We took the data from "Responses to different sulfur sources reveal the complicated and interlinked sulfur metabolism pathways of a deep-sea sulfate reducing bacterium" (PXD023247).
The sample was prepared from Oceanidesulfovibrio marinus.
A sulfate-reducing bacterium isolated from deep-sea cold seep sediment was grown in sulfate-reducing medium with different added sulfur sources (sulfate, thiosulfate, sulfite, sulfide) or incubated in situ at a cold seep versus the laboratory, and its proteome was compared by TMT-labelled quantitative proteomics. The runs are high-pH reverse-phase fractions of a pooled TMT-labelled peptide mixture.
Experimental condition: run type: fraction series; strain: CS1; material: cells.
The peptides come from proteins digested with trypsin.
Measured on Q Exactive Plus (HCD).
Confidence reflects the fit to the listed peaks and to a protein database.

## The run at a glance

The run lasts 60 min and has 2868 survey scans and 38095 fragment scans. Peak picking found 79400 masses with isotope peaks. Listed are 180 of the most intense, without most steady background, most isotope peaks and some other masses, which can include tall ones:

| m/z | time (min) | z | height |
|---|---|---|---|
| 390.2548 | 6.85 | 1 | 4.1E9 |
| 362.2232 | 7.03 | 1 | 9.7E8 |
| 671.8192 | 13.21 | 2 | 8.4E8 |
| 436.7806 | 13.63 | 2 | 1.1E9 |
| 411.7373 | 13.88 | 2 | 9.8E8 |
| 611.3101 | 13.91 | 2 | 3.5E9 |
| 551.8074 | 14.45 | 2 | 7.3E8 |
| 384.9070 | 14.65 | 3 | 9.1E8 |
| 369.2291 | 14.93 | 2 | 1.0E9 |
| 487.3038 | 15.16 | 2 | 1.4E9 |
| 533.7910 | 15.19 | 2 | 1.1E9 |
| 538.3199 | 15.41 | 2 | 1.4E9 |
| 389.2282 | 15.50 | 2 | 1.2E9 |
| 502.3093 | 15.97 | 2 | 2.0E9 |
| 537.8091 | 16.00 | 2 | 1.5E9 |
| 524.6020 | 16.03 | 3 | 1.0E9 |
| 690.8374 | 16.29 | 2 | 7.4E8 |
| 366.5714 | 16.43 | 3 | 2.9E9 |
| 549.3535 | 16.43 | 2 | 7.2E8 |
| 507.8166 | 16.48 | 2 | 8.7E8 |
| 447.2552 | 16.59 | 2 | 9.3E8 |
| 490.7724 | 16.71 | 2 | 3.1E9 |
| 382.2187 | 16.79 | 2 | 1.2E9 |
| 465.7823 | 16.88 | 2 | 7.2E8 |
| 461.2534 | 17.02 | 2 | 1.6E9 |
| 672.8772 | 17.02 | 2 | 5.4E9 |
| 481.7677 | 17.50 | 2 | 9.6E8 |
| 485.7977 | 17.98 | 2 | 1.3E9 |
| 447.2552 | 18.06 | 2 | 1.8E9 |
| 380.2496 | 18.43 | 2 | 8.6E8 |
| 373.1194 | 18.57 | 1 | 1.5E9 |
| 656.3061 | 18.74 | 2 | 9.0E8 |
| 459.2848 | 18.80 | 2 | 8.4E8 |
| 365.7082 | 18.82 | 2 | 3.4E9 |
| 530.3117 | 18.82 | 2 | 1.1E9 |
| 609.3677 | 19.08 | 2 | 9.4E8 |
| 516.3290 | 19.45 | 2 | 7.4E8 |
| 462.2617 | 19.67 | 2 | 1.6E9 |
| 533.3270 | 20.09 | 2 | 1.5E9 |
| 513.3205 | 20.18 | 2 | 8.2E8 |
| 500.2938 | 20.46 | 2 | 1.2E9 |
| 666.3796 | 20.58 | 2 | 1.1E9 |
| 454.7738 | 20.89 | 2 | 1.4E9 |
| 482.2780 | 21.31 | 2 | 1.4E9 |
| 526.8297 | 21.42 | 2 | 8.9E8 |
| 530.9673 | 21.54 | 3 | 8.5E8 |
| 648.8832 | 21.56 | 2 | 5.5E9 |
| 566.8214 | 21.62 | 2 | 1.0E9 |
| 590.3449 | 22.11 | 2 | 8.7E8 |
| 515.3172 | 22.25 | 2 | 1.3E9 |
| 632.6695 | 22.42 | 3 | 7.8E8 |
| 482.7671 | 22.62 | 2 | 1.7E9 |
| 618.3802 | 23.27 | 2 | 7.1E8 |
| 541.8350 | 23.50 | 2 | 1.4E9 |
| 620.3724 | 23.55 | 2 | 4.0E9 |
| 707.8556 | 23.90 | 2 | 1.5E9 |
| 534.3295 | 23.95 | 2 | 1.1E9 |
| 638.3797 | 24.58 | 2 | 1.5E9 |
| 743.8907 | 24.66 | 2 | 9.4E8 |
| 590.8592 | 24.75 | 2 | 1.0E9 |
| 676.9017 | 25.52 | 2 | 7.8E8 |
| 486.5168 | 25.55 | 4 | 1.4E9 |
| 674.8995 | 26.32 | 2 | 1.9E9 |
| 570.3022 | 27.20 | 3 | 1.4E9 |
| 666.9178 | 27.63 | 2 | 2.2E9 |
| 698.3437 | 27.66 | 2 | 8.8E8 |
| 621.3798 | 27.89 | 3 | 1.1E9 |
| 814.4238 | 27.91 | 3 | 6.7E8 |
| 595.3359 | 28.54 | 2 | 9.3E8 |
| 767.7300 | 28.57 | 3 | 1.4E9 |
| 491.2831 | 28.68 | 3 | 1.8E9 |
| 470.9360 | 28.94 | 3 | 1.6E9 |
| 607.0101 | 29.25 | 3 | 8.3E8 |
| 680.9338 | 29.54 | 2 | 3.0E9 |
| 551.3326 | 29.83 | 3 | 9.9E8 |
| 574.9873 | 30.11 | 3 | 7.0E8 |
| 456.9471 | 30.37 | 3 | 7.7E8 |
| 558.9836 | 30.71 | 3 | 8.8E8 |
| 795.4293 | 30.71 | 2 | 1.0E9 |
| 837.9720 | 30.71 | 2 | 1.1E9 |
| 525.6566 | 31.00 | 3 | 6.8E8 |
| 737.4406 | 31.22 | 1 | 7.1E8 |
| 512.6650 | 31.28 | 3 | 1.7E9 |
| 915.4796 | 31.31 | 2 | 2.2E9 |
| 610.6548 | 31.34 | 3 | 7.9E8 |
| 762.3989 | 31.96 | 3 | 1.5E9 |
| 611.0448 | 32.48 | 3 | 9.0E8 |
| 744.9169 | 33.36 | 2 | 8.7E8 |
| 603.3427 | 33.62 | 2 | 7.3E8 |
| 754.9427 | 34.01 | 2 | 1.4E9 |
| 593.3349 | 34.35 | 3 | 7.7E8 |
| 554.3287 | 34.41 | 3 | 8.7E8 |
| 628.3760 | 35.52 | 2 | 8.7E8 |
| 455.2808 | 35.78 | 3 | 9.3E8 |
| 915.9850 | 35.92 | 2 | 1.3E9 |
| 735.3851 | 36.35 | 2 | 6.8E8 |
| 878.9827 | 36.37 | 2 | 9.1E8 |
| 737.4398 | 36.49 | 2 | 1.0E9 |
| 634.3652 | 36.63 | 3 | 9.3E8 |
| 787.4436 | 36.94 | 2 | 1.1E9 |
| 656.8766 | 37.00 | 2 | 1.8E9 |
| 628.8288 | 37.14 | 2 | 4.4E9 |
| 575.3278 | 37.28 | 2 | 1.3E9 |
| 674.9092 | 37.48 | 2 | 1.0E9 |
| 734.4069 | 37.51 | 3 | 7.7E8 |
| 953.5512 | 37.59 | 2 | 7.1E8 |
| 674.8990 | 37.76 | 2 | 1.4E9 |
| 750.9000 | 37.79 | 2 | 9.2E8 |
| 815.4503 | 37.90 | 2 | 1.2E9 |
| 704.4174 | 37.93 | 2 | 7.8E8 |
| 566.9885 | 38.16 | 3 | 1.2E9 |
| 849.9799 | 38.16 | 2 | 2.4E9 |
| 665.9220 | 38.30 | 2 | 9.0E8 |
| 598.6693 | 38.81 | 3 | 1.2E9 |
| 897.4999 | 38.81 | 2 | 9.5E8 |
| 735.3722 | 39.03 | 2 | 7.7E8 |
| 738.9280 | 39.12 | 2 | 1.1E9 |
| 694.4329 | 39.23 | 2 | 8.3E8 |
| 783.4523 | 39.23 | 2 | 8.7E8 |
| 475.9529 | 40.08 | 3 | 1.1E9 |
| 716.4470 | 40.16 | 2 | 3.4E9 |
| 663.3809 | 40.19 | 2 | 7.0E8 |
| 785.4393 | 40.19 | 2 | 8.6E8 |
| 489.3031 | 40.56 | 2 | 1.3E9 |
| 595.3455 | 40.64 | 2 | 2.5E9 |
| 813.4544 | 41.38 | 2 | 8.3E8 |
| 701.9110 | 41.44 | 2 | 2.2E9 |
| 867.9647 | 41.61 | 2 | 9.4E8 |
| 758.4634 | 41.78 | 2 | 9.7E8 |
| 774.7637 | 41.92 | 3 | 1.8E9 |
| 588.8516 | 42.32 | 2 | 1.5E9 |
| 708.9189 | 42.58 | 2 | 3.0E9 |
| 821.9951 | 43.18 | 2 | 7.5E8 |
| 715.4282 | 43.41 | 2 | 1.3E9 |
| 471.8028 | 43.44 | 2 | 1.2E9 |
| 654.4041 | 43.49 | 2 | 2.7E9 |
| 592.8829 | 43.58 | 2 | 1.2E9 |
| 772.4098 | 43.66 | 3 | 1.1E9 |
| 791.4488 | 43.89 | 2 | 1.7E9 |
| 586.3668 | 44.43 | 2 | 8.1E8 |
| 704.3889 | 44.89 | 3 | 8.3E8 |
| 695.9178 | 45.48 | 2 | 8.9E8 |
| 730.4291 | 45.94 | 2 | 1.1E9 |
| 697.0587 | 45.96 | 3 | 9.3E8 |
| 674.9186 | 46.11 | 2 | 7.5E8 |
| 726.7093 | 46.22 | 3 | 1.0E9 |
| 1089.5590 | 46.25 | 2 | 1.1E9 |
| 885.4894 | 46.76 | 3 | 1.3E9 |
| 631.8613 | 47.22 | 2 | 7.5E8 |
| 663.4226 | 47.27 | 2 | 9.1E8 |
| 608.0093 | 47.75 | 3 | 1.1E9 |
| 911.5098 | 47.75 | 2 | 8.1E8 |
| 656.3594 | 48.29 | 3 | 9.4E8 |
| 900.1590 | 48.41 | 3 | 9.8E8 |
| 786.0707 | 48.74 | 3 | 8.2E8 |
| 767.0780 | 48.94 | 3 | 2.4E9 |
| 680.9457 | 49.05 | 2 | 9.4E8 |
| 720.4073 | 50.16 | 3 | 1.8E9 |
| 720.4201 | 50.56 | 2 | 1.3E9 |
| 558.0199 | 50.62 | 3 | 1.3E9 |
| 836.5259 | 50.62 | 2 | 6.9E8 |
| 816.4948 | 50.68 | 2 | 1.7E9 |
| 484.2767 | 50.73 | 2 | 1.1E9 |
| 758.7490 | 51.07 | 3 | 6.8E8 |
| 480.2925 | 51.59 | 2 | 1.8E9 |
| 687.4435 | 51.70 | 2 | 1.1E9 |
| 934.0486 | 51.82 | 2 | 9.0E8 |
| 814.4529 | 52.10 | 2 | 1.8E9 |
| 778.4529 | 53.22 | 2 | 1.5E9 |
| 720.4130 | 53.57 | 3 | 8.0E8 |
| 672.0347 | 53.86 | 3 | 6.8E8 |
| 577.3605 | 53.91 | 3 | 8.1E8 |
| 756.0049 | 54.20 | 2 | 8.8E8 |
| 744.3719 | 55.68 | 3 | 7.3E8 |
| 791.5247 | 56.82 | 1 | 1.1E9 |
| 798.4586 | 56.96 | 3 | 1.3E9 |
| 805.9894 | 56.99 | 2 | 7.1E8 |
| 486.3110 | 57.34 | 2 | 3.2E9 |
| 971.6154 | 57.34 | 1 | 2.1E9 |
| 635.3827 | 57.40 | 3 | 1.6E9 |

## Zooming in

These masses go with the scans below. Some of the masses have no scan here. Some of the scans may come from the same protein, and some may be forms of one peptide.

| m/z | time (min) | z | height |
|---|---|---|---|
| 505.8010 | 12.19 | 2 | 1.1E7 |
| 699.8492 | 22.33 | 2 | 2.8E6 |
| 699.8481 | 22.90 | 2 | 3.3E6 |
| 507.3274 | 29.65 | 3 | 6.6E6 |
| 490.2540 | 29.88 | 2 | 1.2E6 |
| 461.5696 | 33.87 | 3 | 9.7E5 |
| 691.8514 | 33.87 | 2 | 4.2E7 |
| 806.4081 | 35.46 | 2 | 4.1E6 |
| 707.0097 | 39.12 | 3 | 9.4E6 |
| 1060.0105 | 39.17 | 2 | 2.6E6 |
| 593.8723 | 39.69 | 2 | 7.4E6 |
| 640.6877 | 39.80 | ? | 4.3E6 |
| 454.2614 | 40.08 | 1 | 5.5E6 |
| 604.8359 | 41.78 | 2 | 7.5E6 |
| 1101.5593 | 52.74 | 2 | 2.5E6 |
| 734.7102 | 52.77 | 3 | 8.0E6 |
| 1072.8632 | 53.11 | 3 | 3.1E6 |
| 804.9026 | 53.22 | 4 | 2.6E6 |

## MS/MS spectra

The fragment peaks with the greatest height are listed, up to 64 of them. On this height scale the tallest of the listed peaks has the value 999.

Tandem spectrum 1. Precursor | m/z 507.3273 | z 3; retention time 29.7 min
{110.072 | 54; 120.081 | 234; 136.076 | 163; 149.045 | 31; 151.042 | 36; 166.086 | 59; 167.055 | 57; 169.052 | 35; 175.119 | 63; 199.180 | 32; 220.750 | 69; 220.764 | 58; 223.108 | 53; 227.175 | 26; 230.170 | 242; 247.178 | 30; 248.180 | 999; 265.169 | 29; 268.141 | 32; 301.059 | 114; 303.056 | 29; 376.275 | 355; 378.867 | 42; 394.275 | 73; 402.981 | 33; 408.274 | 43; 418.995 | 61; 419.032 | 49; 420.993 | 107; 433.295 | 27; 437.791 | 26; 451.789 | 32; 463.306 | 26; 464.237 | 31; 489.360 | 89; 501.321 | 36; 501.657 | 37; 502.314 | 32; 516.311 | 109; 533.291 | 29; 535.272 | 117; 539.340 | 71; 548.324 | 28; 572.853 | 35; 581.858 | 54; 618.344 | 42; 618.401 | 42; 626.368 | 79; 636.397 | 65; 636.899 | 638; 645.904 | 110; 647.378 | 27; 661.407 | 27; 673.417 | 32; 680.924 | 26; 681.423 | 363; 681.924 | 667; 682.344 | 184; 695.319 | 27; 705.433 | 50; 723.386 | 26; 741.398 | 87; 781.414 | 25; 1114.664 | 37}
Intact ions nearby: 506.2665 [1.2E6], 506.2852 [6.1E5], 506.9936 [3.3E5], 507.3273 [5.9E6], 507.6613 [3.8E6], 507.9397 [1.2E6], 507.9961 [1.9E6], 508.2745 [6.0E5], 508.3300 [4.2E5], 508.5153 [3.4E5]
Proposed sequence: (tmt)-SK(tmt)LDELK(tmt) (0.90)
Peak assignments: 376.275 y1, 230.170 tag ion, 516.311 b5++, 489.360 y2, 394.275 b3++, 618.401 y3, 501.657 precursor-H2O+++ 13C, 501.321 precursor-H2O+++, 572.853 b6++, 451.789 b4++
Likely co-fragmented peptide: (tmt)-M(ox)SAFVDSYK(tmt)/3 at m/z 507.94, with 464.237 b2, 535.272 b3, 539.340 y2, 626.368 y3, 682.344 b4, 741.398 y4, 781.414 b5

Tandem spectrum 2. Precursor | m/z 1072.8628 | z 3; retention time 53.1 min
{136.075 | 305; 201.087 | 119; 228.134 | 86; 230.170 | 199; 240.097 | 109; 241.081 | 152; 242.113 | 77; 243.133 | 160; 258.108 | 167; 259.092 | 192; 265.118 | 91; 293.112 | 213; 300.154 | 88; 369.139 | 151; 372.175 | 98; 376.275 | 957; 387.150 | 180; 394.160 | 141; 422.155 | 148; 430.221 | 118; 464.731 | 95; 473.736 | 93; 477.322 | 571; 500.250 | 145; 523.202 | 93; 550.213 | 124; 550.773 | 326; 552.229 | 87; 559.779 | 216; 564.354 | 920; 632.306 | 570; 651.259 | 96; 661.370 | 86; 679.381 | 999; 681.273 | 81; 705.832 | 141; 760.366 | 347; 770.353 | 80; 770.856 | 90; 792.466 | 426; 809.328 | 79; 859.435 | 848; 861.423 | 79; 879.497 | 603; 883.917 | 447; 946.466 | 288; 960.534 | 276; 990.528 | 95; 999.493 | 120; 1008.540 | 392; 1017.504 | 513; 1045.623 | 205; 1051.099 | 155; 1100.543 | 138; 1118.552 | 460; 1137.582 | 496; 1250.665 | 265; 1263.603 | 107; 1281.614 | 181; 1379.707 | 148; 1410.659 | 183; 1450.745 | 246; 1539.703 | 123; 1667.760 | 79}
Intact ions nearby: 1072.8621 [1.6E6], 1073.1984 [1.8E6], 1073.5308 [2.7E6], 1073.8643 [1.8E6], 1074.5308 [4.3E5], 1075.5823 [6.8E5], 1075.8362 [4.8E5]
Proposed sequence: (tmt)-DASEQVSATYEEQVAELEESLN(deam)STK(tmt) (0.99)
Peak assignments: 679.381 y4, 376.275 y1, 564.354 y3, 859.435 b6, 879.497 y6, 477.322 y2, 632.306 b4, 1017.504 b8, 1137.582 y8, 1118.552 b9, 792.466 y5, 1008.540 y7, 760.366 b5, 136.075 immonium Y, 946.466 b7, 1250.665 y9, 1450.745 y11, 293.112 internal YE, 230.170 tag ion, 259.092 internal EE, 1410.659 b11, 1281.614 b10, 387.150 internal EEQ, 258.108 internal EQ, 243.133 internal EL, 241.081 internal EE-H2O, 369.139 internal EEQ-H2O, 1379.707 y10, 422.155 internal YEE, 394.160 internal TYE, 1100.543 y17++, 550.213 internal YEEQ, 1539.703 b12, 999.493 b8-H2O, 201.087 internal AE, 240.097 internal EQ-H2O, 1263.603 b10-H2O, 372.175 internal ELE, 990.528 y7-H2O, 523.202 internal TYEE, 265.118 internal TY, 300.154 internal VAE, 228.134 internal QV, 661.370 y4-H2O, 1667.760 b13

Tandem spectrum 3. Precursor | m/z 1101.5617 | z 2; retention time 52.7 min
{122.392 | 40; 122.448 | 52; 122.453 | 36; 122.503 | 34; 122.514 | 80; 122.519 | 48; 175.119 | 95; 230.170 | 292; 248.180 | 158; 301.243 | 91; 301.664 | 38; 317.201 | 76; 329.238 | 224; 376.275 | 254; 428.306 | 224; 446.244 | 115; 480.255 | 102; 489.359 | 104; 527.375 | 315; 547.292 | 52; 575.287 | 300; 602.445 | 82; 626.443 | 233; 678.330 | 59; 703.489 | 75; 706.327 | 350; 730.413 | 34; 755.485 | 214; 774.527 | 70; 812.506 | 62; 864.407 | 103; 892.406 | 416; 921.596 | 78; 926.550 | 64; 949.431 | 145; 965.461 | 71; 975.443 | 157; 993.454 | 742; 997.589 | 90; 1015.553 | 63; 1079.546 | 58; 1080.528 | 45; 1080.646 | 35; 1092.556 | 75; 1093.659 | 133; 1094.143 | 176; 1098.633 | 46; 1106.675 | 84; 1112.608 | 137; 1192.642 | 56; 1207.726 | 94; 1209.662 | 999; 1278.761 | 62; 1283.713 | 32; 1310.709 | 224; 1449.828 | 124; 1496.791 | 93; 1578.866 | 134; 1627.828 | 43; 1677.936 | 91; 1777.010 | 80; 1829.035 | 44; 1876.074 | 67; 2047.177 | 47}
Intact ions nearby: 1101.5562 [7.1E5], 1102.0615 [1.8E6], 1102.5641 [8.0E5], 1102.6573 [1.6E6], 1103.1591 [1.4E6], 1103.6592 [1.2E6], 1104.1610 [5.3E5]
Proposed sequence: (tmt)-SEEMWTPPPPVLEFSAR (0.99)
Peak assignments: 1209.662 y11, 993.454 b6, 892.406 b5, 706.327 b4, 575.287 b3, 230.170 tag ion, 1310.709 y12, 975.443 b6-H2O, 1112.608 y10, 446.244 b2, 864.407 a5, 480.255 y4, 175.119 y1, 1496.791 y13, 317.201 b1, 1092.556 precursor-H2O++, 965.461 a6, 1015.553 y9, 678.330 a4, 1192.642 y11-NH3, 547.292 a3, 1627.828 y14

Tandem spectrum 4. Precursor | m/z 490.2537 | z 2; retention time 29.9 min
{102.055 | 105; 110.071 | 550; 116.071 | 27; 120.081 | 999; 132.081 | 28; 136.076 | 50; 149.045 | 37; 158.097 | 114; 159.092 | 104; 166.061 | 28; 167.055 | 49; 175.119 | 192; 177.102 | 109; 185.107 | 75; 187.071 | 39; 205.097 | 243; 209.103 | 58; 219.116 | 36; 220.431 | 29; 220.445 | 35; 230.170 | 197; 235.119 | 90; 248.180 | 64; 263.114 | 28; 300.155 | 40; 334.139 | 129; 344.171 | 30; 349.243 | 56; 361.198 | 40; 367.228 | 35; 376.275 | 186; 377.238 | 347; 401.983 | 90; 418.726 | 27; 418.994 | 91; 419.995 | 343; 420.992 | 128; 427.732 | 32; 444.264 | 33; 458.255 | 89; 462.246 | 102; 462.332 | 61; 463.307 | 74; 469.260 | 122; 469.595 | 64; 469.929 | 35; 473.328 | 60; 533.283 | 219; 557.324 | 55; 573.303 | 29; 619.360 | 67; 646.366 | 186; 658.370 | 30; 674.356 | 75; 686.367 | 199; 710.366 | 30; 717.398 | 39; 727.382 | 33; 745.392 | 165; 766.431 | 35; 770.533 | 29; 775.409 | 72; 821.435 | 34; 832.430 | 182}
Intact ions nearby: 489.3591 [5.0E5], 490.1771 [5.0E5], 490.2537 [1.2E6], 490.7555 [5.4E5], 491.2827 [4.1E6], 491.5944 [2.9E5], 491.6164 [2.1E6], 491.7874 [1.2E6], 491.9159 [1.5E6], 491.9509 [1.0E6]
Proposed sequence: FGELATWR (0.99)
Peak assignments: 120.081 immonium F, 205.097 b2, 533.283 y4, 175.119 y1, 646.366 y5, 832.430 y7, 334.139 b3, 177.102 a2, 102.055 immonium E, 159.092 immonium W, 462.246 y3, 775.409 y6, 361.198 y2, 300.155 internal GEL, 344.171 y2-NH3

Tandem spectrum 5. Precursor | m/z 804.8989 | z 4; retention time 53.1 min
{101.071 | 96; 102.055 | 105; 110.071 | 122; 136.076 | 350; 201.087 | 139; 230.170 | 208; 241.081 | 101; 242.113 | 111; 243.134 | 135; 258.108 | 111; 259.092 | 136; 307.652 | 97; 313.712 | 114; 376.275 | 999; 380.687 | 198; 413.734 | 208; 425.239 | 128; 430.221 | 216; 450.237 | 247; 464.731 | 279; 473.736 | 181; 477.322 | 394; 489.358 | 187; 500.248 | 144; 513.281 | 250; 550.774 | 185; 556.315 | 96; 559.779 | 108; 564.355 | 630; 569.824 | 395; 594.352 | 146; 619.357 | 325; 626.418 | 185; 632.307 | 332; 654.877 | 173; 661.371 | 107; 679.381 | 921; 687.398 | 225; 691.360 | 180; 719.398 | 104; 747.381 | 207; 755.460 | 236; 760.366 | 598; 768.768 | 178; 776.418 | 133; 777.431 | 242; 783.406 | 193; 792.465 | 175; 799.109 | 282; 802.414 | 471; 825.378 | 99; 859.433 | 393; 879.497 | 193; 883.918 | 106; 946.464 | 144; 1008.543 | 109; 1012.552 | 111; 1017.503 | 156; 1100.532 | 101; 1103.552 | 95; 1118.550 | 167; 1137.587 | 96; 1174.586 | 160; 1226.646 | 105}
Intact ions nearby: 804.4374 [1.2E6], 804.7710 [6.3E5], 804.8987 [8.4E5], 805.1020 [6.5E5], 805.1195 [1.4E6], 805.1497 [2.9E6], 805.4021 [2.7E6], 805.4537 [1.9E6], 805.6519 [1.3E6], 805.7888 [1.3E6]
Same neutral mass as scan 2, at another charge and at about the same time. The peaks in common include that scan's y2, y3, y4, y5, y6, y7, y8 and y17++.
Proposed sequence: (tmt)-DASEQVSATYEEQVAELEESLN(deam)STK(tmt) (0.99)
Peak assignments: 376.275 y1, 679.381 y4, 564.355 y3, 760.366 b5, 477.322 y2, 859.433 b6, 136.076 immonium Y, 632.307 b4, 230.170 tag ion, 879.497 y6, 792.465 y5, 1118.550 b9, 1017.503 b8, 946.464 b7, 201.087 internal AE, 259.092 internal EE, 243.134 internal EL, 258.108 internal EQ, 1008.543 y7, 661.371 y4-H2O, 102.055 immonium E, 241.081 internal EE-H2O, 1100.532 y17++, 1137.587 y8, 101.071 immonium Q

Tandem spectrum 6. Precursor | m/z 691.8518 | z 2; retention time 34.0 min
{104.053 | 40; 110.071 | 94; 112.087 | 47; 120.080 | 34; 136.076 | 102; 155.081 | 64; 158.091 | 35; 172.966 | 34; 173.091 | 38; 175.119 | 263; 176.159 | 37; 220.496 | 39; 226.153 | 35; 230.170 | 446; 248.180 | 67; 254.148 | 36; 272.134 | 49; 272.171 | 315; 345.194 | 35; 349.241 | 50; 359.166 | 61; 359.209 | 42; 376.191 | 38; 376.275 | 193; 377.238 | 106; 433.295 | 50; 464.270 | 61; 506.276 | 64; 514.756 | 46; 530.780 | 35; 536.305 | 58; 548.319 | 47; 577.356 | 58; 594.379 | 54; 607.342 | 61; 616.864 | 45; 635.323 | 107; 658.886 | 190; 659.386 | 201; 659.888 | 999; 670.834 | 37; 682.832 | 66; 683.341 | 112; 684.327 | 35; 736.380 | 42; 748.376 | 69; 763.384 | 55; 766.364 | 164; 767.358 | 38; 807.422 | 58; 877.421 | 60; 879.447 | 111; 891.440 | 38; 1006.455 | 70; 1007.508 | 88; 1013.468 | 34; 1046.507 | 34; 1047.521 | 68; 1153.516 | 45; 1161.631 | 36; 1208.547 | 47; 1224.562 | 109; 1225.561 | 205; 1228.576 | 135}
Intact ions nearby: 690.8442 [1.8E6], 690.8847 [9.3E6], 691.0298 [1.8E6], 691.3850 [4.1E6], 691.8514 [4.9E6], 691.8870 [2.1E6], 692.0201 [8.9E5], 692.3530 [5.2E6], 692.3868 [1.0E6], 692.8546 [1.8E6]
Proposed sequence: (tmt)-FEEMLQSNR (0.99)
Peak assignments: 230.170 tag ion, 175.119 y1, 766.364 b4, 683.341 precursor-NH3++, 879.447 b5, 635.323 b3, 377.238 b1, 1007.508 b6, 1006.455 y8, 748.376 y6, 506.276 b2, 359.166 y3-NH3, 877.421 y7, 349.241 a1, 272.134 y2-NH3, 112.087 immonium R-NH3, 104.053 immonium M, 376.191 y3, 158.091 y1-NH3, 120.080 immonium F

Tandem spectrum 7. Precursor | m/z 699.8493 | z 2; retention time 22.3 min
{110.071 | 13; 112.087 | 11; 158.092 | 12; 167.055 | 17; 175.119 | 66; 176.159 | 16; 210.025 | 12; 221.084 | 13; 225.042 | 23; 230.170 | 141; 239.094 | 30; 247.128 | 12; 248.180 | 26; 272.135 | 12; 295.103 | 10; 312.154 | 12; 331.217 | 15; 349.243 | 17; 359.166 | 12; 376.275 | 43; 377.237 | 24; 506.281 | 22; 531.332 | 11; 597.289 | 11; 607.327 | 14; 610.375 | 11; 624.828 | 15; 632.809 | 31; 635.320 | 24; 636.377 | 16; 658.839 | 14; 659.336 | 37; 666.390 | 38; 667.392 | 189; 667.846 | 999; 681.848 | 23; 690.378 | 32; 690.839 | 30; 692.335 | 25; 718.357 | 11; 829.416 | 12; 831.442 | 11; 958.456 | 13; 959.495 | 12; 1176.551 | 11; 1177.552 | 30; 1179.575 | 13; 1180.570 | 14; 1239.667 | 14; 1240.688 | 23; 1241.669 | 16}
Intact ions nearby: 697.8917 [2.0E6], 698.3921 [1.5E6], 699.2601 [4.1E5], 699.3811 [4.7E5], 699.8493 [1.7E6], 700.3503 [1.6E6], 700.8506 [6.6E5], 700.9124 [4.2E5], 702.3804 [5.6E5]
Relative to scan 6, this peptide measures about 15.99 Da heavier. Shared peaks include that scan's b1, b2, b3 and y1.
Proposed sequence: (tmt)-FEEM(ox)LQSNR (0.90)
Peak assignments: 667.846 precursor-CH4SO++, 230.170 tag ion, 175.119 y1, 690.839 precursor-H2O++, 377.237 b1, 635.320 b3, 506.281 b2, 349.243 a1, 607.327 a3, 958.456 y8-CH4SO, 272.135 y2-NH3, 359.166 y3-NH3, 829.416 y7-CH4SO, 158.092 y1-NH3, 831.442 b5-CH4SO, 718.357 b4-CH4SO, 112.087 immonium R-NH3

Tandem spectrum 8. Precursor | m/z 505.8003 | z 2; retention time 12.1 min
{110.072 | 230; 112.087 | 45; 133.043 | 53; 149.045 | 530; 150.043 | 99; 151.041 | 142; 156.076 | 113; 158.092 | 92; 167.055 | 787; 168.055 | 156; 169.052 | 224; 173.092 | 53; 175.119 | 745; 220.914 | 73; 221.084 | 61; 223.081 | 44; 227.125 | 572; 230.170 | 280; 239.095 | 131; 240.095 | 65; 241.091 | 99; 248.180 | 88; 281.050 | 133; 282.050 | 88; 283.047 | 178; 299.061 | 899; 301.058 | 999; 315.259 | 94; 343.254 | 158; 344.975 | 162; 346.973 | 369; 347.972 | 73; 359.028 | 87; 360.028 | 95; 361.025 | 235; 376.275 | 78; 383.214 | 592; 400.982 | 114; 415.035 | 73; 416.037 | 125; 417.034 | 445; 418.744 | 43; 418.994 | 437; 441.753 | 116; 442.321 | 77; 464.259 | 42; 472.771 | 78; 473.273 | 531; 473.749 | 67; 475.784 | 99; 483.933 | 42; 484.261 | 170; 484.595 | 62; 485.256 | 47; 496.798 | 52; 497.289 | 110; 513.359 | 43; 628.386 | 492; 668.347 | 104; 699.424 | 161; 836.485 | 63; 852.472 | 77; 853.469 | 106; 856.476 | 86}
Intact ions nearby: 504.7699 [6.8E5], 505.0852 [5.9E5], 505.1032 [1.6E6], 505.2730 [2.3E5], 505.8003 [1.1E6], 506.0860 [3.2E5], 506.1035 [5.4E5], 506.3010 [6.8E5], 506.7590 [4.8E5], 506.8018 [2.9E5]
Proposed sequence: (tmt)-IVADAHR (0.99)
Peak assignments: 175.119 y1, 383.214 y3, 628.386 b4, 230.170 tag ion, 110.072 immonium H, 699.424 b5, 343.254 b1, 497.289 precursor-NH3++, 668.347 y6, 315.259 a1, 158.092 y1-NH3, 442.321 b2, 836.485 b6, 496.798 precursor-H2O++, 112.087 immonium R-NH3, 418.744 b6++, 513.359 b3

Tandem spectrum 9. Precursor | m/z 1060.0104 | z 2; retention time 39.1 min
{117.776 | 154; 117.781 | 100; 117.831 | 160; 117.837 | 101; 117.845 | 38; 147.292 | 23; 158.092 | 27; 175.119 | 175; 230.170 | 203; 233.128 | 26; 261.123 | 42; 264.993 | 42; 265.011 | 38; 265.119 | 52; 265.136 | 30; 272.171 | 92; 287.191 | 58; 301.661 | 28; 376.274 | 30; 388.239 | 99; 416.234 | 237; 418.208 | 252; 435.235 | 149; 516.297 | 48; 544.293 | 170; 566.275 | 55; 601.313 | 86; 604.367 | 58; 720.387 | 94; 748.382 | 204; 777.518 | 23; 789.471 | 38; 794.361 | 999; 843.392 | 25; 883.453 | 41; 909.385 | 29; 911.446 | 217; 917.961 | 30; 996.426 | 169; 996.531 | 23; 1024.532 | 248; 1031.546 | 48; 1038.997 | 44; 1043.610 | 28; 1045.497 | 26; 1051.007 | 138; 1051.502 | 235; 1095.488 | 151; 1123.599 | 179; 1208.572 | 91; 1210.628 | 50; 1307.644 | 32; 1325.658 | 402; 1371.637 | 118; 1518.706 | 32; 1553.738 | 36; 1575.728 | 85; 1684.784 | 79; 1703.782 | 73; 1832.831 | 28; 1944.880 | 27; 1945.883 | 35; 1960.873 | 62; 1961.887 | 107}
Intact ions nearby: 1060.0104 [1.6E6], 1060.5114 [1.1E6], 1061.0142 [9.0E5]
Proposed sequence: (tmt)-GEQGFYIVSDGGNMPYR (0.99)
Peak assignments: 794.361 y7, 1325.658 b10, 418.208 y3-NH3, 1024.532 b7, 416.234 b2, 1051.502 precursor-NH3++, 911.446 b6, 748.382 b5, 230.170 tag ion, 1123.599 b8, 175.119 y1, 544.293 b3, 996.426 y9, 1095.488 y10, 435.235 y3, 1051.007 precursor-H2O++, 1371.637 y12, 388.239 a2, 720.387 a5, 1208.572 y11, 601.313 b4, 1575.728 y14, 1684.784 b14, 1703.782 y15, 287.191 b1, 566.275 y4, 1210.628 b9, 516.297 a3, 261.123 internal PY, 883.453 a6, 1553.738 b13, 1307.644 b10-H2O, 1518.706 y13, 909.385 y8, 1832.831 y16, 158.092 y1-NH3, 233.128 internal PY-CO, 843.392 y15-H2O++, 996.531 a7

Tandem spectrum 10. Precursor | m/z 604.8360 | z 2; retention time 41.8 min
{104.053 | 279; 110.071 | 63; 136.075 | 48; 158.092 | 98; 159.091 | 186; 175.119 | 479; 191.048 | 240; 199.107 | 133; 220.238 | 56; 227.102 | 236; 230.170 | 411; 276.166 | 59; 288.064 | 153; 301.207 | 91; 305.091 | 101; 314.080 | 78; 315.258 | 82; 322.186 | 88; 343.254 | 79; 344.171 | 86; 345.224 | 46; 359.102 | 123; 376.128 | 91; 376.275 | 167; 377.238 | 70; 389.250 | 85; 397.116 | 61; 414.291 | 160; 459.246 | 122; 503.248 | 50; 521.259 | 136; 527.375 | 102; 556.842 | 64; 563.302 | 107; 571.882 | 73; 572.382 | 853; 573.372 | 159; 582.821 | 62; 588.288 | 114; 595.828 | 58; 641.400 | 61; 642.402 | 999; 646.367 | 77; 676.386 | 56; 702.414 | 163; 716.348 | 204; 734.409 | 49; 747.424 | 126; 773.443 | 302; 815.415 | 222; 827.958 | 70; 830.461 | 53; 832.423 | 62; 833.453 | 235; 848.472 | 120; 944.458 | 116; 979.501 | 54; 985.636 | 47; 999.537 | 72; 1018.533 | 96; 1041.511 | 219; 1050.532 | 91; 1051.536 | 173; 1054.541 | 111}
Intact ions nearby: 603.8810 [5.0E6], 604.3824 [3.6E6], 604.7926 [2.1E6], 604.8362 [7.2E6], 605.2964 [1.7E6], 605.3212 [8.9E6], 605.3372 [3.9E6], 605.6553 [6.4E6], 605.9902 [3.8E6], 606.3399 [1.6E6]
Against scan 4, this peptide measures about 229.16 Da heavier. Shared peaks include that scan's y1, y5 and y7. Moved by the same mass: scan 4's b3 to 563.302.
Proposed sequence: (tmt)-FGELATWR (0.99)
Peak assignments: 175.119 y1, 230.170 tag ion, 159.091 immonium W, 747.424 b5, 848.472 b6, 563.302 b3, 158.092 y1-NH3, 344.171 y2-NH3, 646.367 y5, 377.238 b1, 832.423 y7, 595.828 precursor-H2O++, 676.386 b4, 830.461 b6-H2O

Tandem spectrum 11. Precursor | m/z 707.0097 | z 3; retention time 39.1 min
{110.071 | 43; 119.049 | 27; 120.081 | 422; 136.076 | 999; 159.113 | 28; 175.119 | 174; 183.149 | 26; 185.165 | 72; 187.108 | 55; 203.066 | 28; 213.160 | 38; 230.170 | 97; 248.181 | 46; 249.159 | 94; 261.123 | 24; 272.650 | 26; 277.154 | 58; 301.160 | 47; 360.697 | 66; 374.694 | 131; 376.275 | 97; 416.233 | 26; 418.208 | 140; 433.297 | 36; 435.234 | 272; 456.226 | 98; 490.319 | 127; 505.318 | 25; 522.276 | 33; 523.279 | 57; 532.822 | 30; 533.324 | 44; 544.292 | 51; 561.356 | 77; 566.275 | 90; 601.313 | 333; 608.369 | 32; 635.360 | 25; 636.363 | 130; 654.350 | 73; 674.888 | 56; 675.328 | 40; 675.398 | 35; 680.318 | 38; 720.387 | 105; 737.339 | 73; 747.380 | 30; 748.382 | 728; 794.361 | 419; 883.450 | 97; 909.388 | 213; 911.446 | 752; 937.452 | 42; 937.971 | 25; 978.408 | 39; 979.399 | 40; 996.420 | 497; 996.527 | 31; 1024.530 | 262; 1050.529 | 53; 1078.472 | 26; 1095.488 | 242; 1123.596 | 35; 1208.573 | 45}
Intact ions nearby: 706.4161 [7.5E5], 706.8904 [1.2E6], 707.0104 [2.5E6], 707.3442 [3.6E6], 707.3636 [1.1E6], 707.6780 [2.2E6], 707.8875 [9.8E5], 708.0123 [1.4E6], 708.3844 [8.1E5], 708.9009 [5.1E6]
Same neutral mass as scan 9, in a different charge state and at about the same time. The peaks in common include that scan's y1, y3, y4, y7, y8, y9, y10 and y11.
Proposed sequence: (tmt)-GEQGFYIVSDGGNMPYR (0.99)
Peak assignments: 136.076 immonium Y, 911.446 b6, 748.382 b5, 996.420 y9, 120.081 immonium F, 794.361 y7, 601.313 b4, 435.234 y3, 1024.530 b7, 1095.488 y10, 909.388 y8, 175.119 y1, 418.208 y3-NH3, 720.387 a5, 230.170 tag ion, 883.450 a6, 249.159 internal YI-CO, 566.275 y4, 737.339 y6, 185.165 internal IV-CO, 277.154 internal YI, 187.108 internal VS, 544.292 b3, 1208.573 y11, 979.399 y9-NH3, 978.408 y9-H2O, 680.318 y5, 213.160 internal IV, 1123.596 b8, 996.527 a7, 159.113 internal VS-CO, 203.066 internal SD, 416.233 b2, 261.123 internal PY

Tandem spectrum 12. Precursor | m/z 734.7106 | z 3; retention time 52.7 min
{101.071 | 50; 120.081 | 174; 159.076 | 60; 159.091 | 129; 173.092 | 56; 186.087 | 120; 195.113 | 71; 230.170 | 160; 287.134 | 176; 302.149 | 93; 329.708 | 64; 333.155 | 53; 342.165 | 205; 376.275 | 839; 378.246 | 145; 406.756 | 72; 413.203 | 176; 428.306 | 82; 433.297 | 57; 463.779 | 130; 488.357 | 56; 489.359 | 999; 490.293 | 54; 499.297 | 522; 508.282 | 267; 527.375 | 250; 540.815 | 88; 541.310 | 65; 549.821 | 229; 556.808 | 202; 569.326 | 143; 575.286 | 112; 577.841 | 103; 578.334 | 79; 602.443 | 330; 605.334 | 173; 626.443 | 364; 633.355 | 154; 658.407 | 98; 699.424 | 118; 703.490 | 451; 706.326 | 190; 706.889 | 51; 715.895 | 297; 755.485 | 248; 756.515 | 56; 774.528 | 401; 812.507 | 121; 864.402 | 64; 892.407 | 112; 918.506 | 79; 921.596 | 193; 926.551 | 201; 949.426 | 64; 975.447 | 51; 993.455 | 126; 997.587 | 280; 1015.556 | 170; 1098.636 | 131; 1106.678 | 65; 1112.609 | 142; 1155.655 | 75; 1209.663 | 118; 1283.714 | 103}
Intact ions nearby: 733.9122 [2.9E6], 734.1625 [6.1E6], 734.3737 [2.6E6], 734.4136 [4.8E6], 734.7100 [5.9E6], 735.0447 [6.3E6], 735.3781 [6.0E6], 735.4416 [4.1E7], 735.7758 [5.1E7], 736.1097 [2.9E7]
The same neutral mass as scan 3, in a different charge state and at about the same time. The peaks in common include that scan's b3, b4, b5, b6, y9, y10 and y11.
Proposed sequence: (tmt)-SEEMWTPPPPVLEFSAR (0.90)
Peak assignments: 508.282 y9++, 556.808 y10++, 706.326 b4, 120.081 immonium F, 605.334 y11++, 1015.556 y9, 230.170 tag ion, 1112.609 y10, 159.091 immonium W, 993.455 b6, 1209.663 y11, 892.407 b5, 575.286 b3, 918.506 y8, 975.447 b6-H2O
Likely co-fragmented peptide: (tmt)-VVVVEGNATGQFATLLK(tmt)/3 at m/z 735.44, with 376.275 y1, 428.306 b2, 489.359 y2, 527.375 b3, 602.443 y3, 626.443 b4, 703.490 y4, 755.485 b5, 774.528 y5, 812.507 b6, 921.596 y6, 926.551 b7, 997.587 b8, 1098.636 b9, 1106.678 y8, 1155.655 b10, 1283.714 b11

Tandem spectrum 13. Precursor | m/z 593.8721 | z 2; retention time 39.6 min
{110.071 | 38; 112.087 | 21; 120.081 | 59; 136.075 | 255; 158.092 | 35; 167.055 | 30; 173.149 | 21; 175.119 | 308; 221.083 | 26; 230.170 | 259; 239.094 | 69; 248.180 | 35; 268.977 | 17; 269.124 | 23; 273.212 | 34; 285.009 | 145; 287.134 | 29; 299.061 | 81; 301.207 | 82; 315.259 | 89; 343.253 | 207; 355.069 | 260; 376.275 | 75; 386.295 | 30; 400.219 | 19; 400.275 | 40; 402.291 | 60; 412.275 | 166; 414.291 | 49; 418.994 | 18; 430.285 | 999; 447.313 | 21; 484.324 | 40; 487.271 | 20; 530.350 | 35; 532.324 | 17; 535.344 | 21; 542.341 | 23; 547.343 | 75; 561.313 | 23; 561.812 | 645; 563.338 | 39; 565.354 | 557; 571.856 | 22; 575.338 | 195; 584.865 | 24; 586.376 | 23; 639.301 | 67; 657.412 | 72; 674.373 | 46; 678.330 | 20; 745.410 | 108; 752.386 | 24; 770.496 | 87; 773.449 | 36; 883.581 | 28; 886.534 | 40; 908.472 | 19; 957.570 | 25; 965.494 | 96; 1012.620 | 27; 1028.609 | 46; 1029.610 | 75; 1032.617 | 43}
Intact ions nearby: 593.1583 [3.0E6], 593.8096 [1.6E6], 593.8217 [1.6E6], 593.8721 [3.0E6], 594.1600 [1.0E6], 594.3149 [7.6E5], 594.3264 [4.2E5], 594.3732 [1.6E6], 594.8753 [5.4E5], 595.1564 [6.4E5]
Proposed sequence: (tmt)-AIATALLER (0.90)
Peak assignments: 175.119 y1, 230.170 tag ion, 770.496 b6, 301.207 b1, 657.412 b5, 414.291 b2, 886.534 y8, 773.449 y7, 158.092 y1-NH3, 273.212 a1, 386.295 a2, 287.134 y2-NH3, 883.581 b7, 1012.620 b8, 584.865 precursor-H2O++, 586.376 b4, 112.087 immonium R-NH3, 400.219 y3-NH3

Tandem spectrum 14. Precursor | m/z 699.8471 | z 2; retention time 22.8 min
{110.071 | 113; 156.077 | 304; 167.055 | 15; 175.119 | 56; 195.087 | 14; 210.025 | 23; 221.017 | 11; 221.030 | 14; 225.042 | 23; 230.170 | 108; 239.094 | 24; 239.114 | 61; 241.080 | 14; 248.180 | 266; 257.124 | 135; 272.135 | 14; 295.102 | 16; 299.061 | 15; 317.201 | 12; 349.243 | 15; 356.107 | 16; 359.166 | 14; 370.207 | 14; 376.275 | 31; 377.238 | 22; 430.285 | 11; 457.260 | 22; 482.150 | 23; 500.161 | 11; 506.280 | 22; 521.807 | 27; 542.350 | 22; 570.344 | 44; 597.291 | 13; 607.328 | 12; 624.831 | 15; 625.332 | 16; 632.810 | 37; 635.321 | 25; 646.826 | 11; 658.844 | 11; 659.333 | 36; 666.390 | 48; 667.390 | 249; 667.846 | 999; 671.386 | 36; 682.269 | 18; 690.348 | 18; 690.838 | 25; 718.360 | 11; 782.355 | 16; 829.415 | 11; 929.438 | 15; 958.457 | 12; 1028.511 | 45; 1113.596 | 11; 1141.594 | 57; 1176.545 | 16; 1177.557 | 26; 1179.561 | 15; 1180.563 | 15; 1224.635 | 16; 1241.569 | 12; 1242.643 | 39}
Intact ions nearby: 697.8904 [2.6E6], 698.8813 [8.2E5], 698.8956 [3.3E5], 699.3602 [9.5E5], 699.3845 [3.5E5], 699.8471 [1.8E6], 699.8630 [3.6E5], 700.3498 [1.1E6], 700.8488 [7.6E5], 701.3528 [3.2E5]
The same precursor as scan 7. Recurring here: that scan's b1, b2, b3 and y1.
Proposed sequence: (tmt)-FEEM(ox)LQSNR (0.90)
Peak assignments: 667.846 precursor-CH4SO++, 230.170 tag ion, 175.119 y1, 635.321 b3, 690.838 precursor-H2O++, 377.238 b1, 506.280 b2, 782.355 b4, 349.243 a1, 359.166 y3-NH3, 272.135 y2-NH3, 607.328 a3, 958.457 y8-CH4SO, 829.415 y7-CH4SO, 718.360 b4-CH4SO

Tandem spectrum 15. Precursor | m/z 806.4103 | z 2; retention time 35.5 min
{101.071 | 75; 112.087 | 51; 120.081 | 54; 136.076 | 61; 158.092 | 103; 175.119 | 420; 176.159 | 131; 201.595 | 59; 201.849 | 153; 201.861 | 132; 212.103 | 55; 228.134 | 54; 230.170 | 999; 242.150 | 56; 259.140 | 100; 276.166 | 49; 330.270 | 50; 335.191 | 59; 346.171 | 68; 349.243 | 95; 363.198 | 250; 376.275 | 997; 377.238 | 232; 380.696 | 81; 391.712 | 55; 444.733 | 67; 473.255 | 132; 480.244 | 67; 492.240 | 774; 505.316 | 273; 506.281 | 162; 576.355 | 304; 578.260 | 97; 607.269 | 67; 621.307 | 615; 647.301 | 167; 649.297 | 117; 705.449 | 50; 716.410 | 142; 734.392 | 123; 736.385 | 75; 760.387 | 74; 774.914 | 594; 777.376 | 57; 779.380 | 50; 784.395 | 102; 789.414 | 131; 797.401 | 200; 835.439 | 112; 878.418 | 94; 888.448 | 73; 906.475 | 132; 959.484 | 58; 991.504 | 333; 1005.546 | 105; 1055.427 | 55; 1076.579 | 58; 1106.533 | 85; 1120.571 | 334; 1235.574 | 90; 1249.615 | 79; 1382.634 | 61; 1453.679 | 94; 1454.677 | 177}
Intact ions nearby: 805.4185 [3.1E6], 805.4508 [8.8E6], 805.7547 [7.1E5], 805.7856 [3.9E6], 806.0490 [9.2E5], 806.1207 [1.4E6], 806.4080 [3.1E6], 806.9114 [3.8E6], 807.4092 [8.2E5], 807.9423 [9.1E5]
Proposed sequence: (tmt)-FEDLTAVDESTR (0.99)
Peak assignments: 230.170 tag ion, 492.240 y4, 621.307 b3, 175.119 y1, 1120.571 b8, 991.504 y9, 363.198 y3, 377.238 b1, 797.401 precursor-H2O++, 506.281 b2, 906.475 b6, 734.392 b4, 835.439 b5, 1005.546 b7, 158.092 y1-NH3, 259.140 y2-NH3, 349.243 a1, 878.418 y8, 1235.574 y11, 1106.533 y10, 1249.615 b9, 346.171 y3-NH3, 607.269 y5, 777.376 y7, 120.081 immonium F, 112.087 immonium R-NH3, 276.166 y2

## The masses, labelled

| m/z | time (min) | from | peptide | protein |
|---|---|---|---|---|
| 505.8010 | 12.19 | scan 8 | (tmt)-IVADAHR | ftsH |
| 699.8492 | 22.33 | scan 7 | (tmt)-FEEM(ox)LQSNR | nuoB |
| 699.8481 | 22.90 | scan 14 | (tmt)-FEEM(ox)LQSNR | nuoB |
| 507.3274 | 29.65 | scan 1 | (tmt)-SK(tmt)LDELK(tmt) | Uncharacterized protein (A0A6P1ZKN8) |
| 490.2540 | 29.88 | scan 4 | FGELATWR | nuoB |
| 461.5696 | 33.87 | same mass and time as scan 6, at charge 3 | (tmt)-FEEMLQSNR | nuoB |
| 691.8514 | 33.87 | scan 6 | (tmt)-FEEMLQSNR | nuoB |
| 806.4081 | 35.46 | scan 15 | (tmt)-FEDLTAVDESTR | nuoB |
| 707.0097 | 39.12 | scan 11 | (tmt)-GEQGFYIVSDGGNMPYR | nuoB |
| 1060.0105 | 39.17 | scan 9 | (tmt)-GEQGFYIVSDGGNMPYR | nuoB |
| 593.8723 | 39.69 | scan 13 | (tmt)-AIATALLER | ftsH |
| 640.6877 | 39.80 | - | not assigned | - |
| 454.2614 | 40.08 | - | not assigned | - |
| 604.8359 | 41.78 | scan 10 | (tmt)-FGELATWR | nuoB |
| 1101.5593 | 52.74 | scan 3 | (tmt)-SEEMWTPPPPVLEFSAR | nuoB |
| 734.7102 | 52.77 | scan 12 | (tmt)-SEEMWTPPPPVLEFSAR | nuoB |
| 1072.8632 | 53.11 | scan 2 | (tmt)-DASEQVSATYEEQVAELEESLN(deam)STK(tmt) | Uncharacterized protein (A0A6P1ZKN8) |
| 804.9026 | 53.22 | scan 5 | (tmt)-DASEQVSATYEEQVAELEESLN(deam)STK(tmt) | Uncharacterized protein (A0A6P1ZKN8) |

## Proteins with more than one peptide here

- Scans 1, 2 and 5: 2 peptides of Uncharacterized protein (DQK91_00870, A0A6P1ZKN8). These scans cover residues 75-106 of its 145 residues.
- Scans 3, 4, 6, 7, 9, 10, 11, 12, 14 and 15: 5 peptides of Multifunctional fusion protein (nuoB, A0ABX6NNN2). These scans cover residues 203-219, 231-238, 272-283, 662-670 and 733-749 of its 791 residues.
- Scans 8 and 13: 2 peptides of ATP-dependent zinc metalloprotease FtsH (ftsH, A0ABX6NET4). These scans cover residues 550-556 and 571-579 of its 668 residues.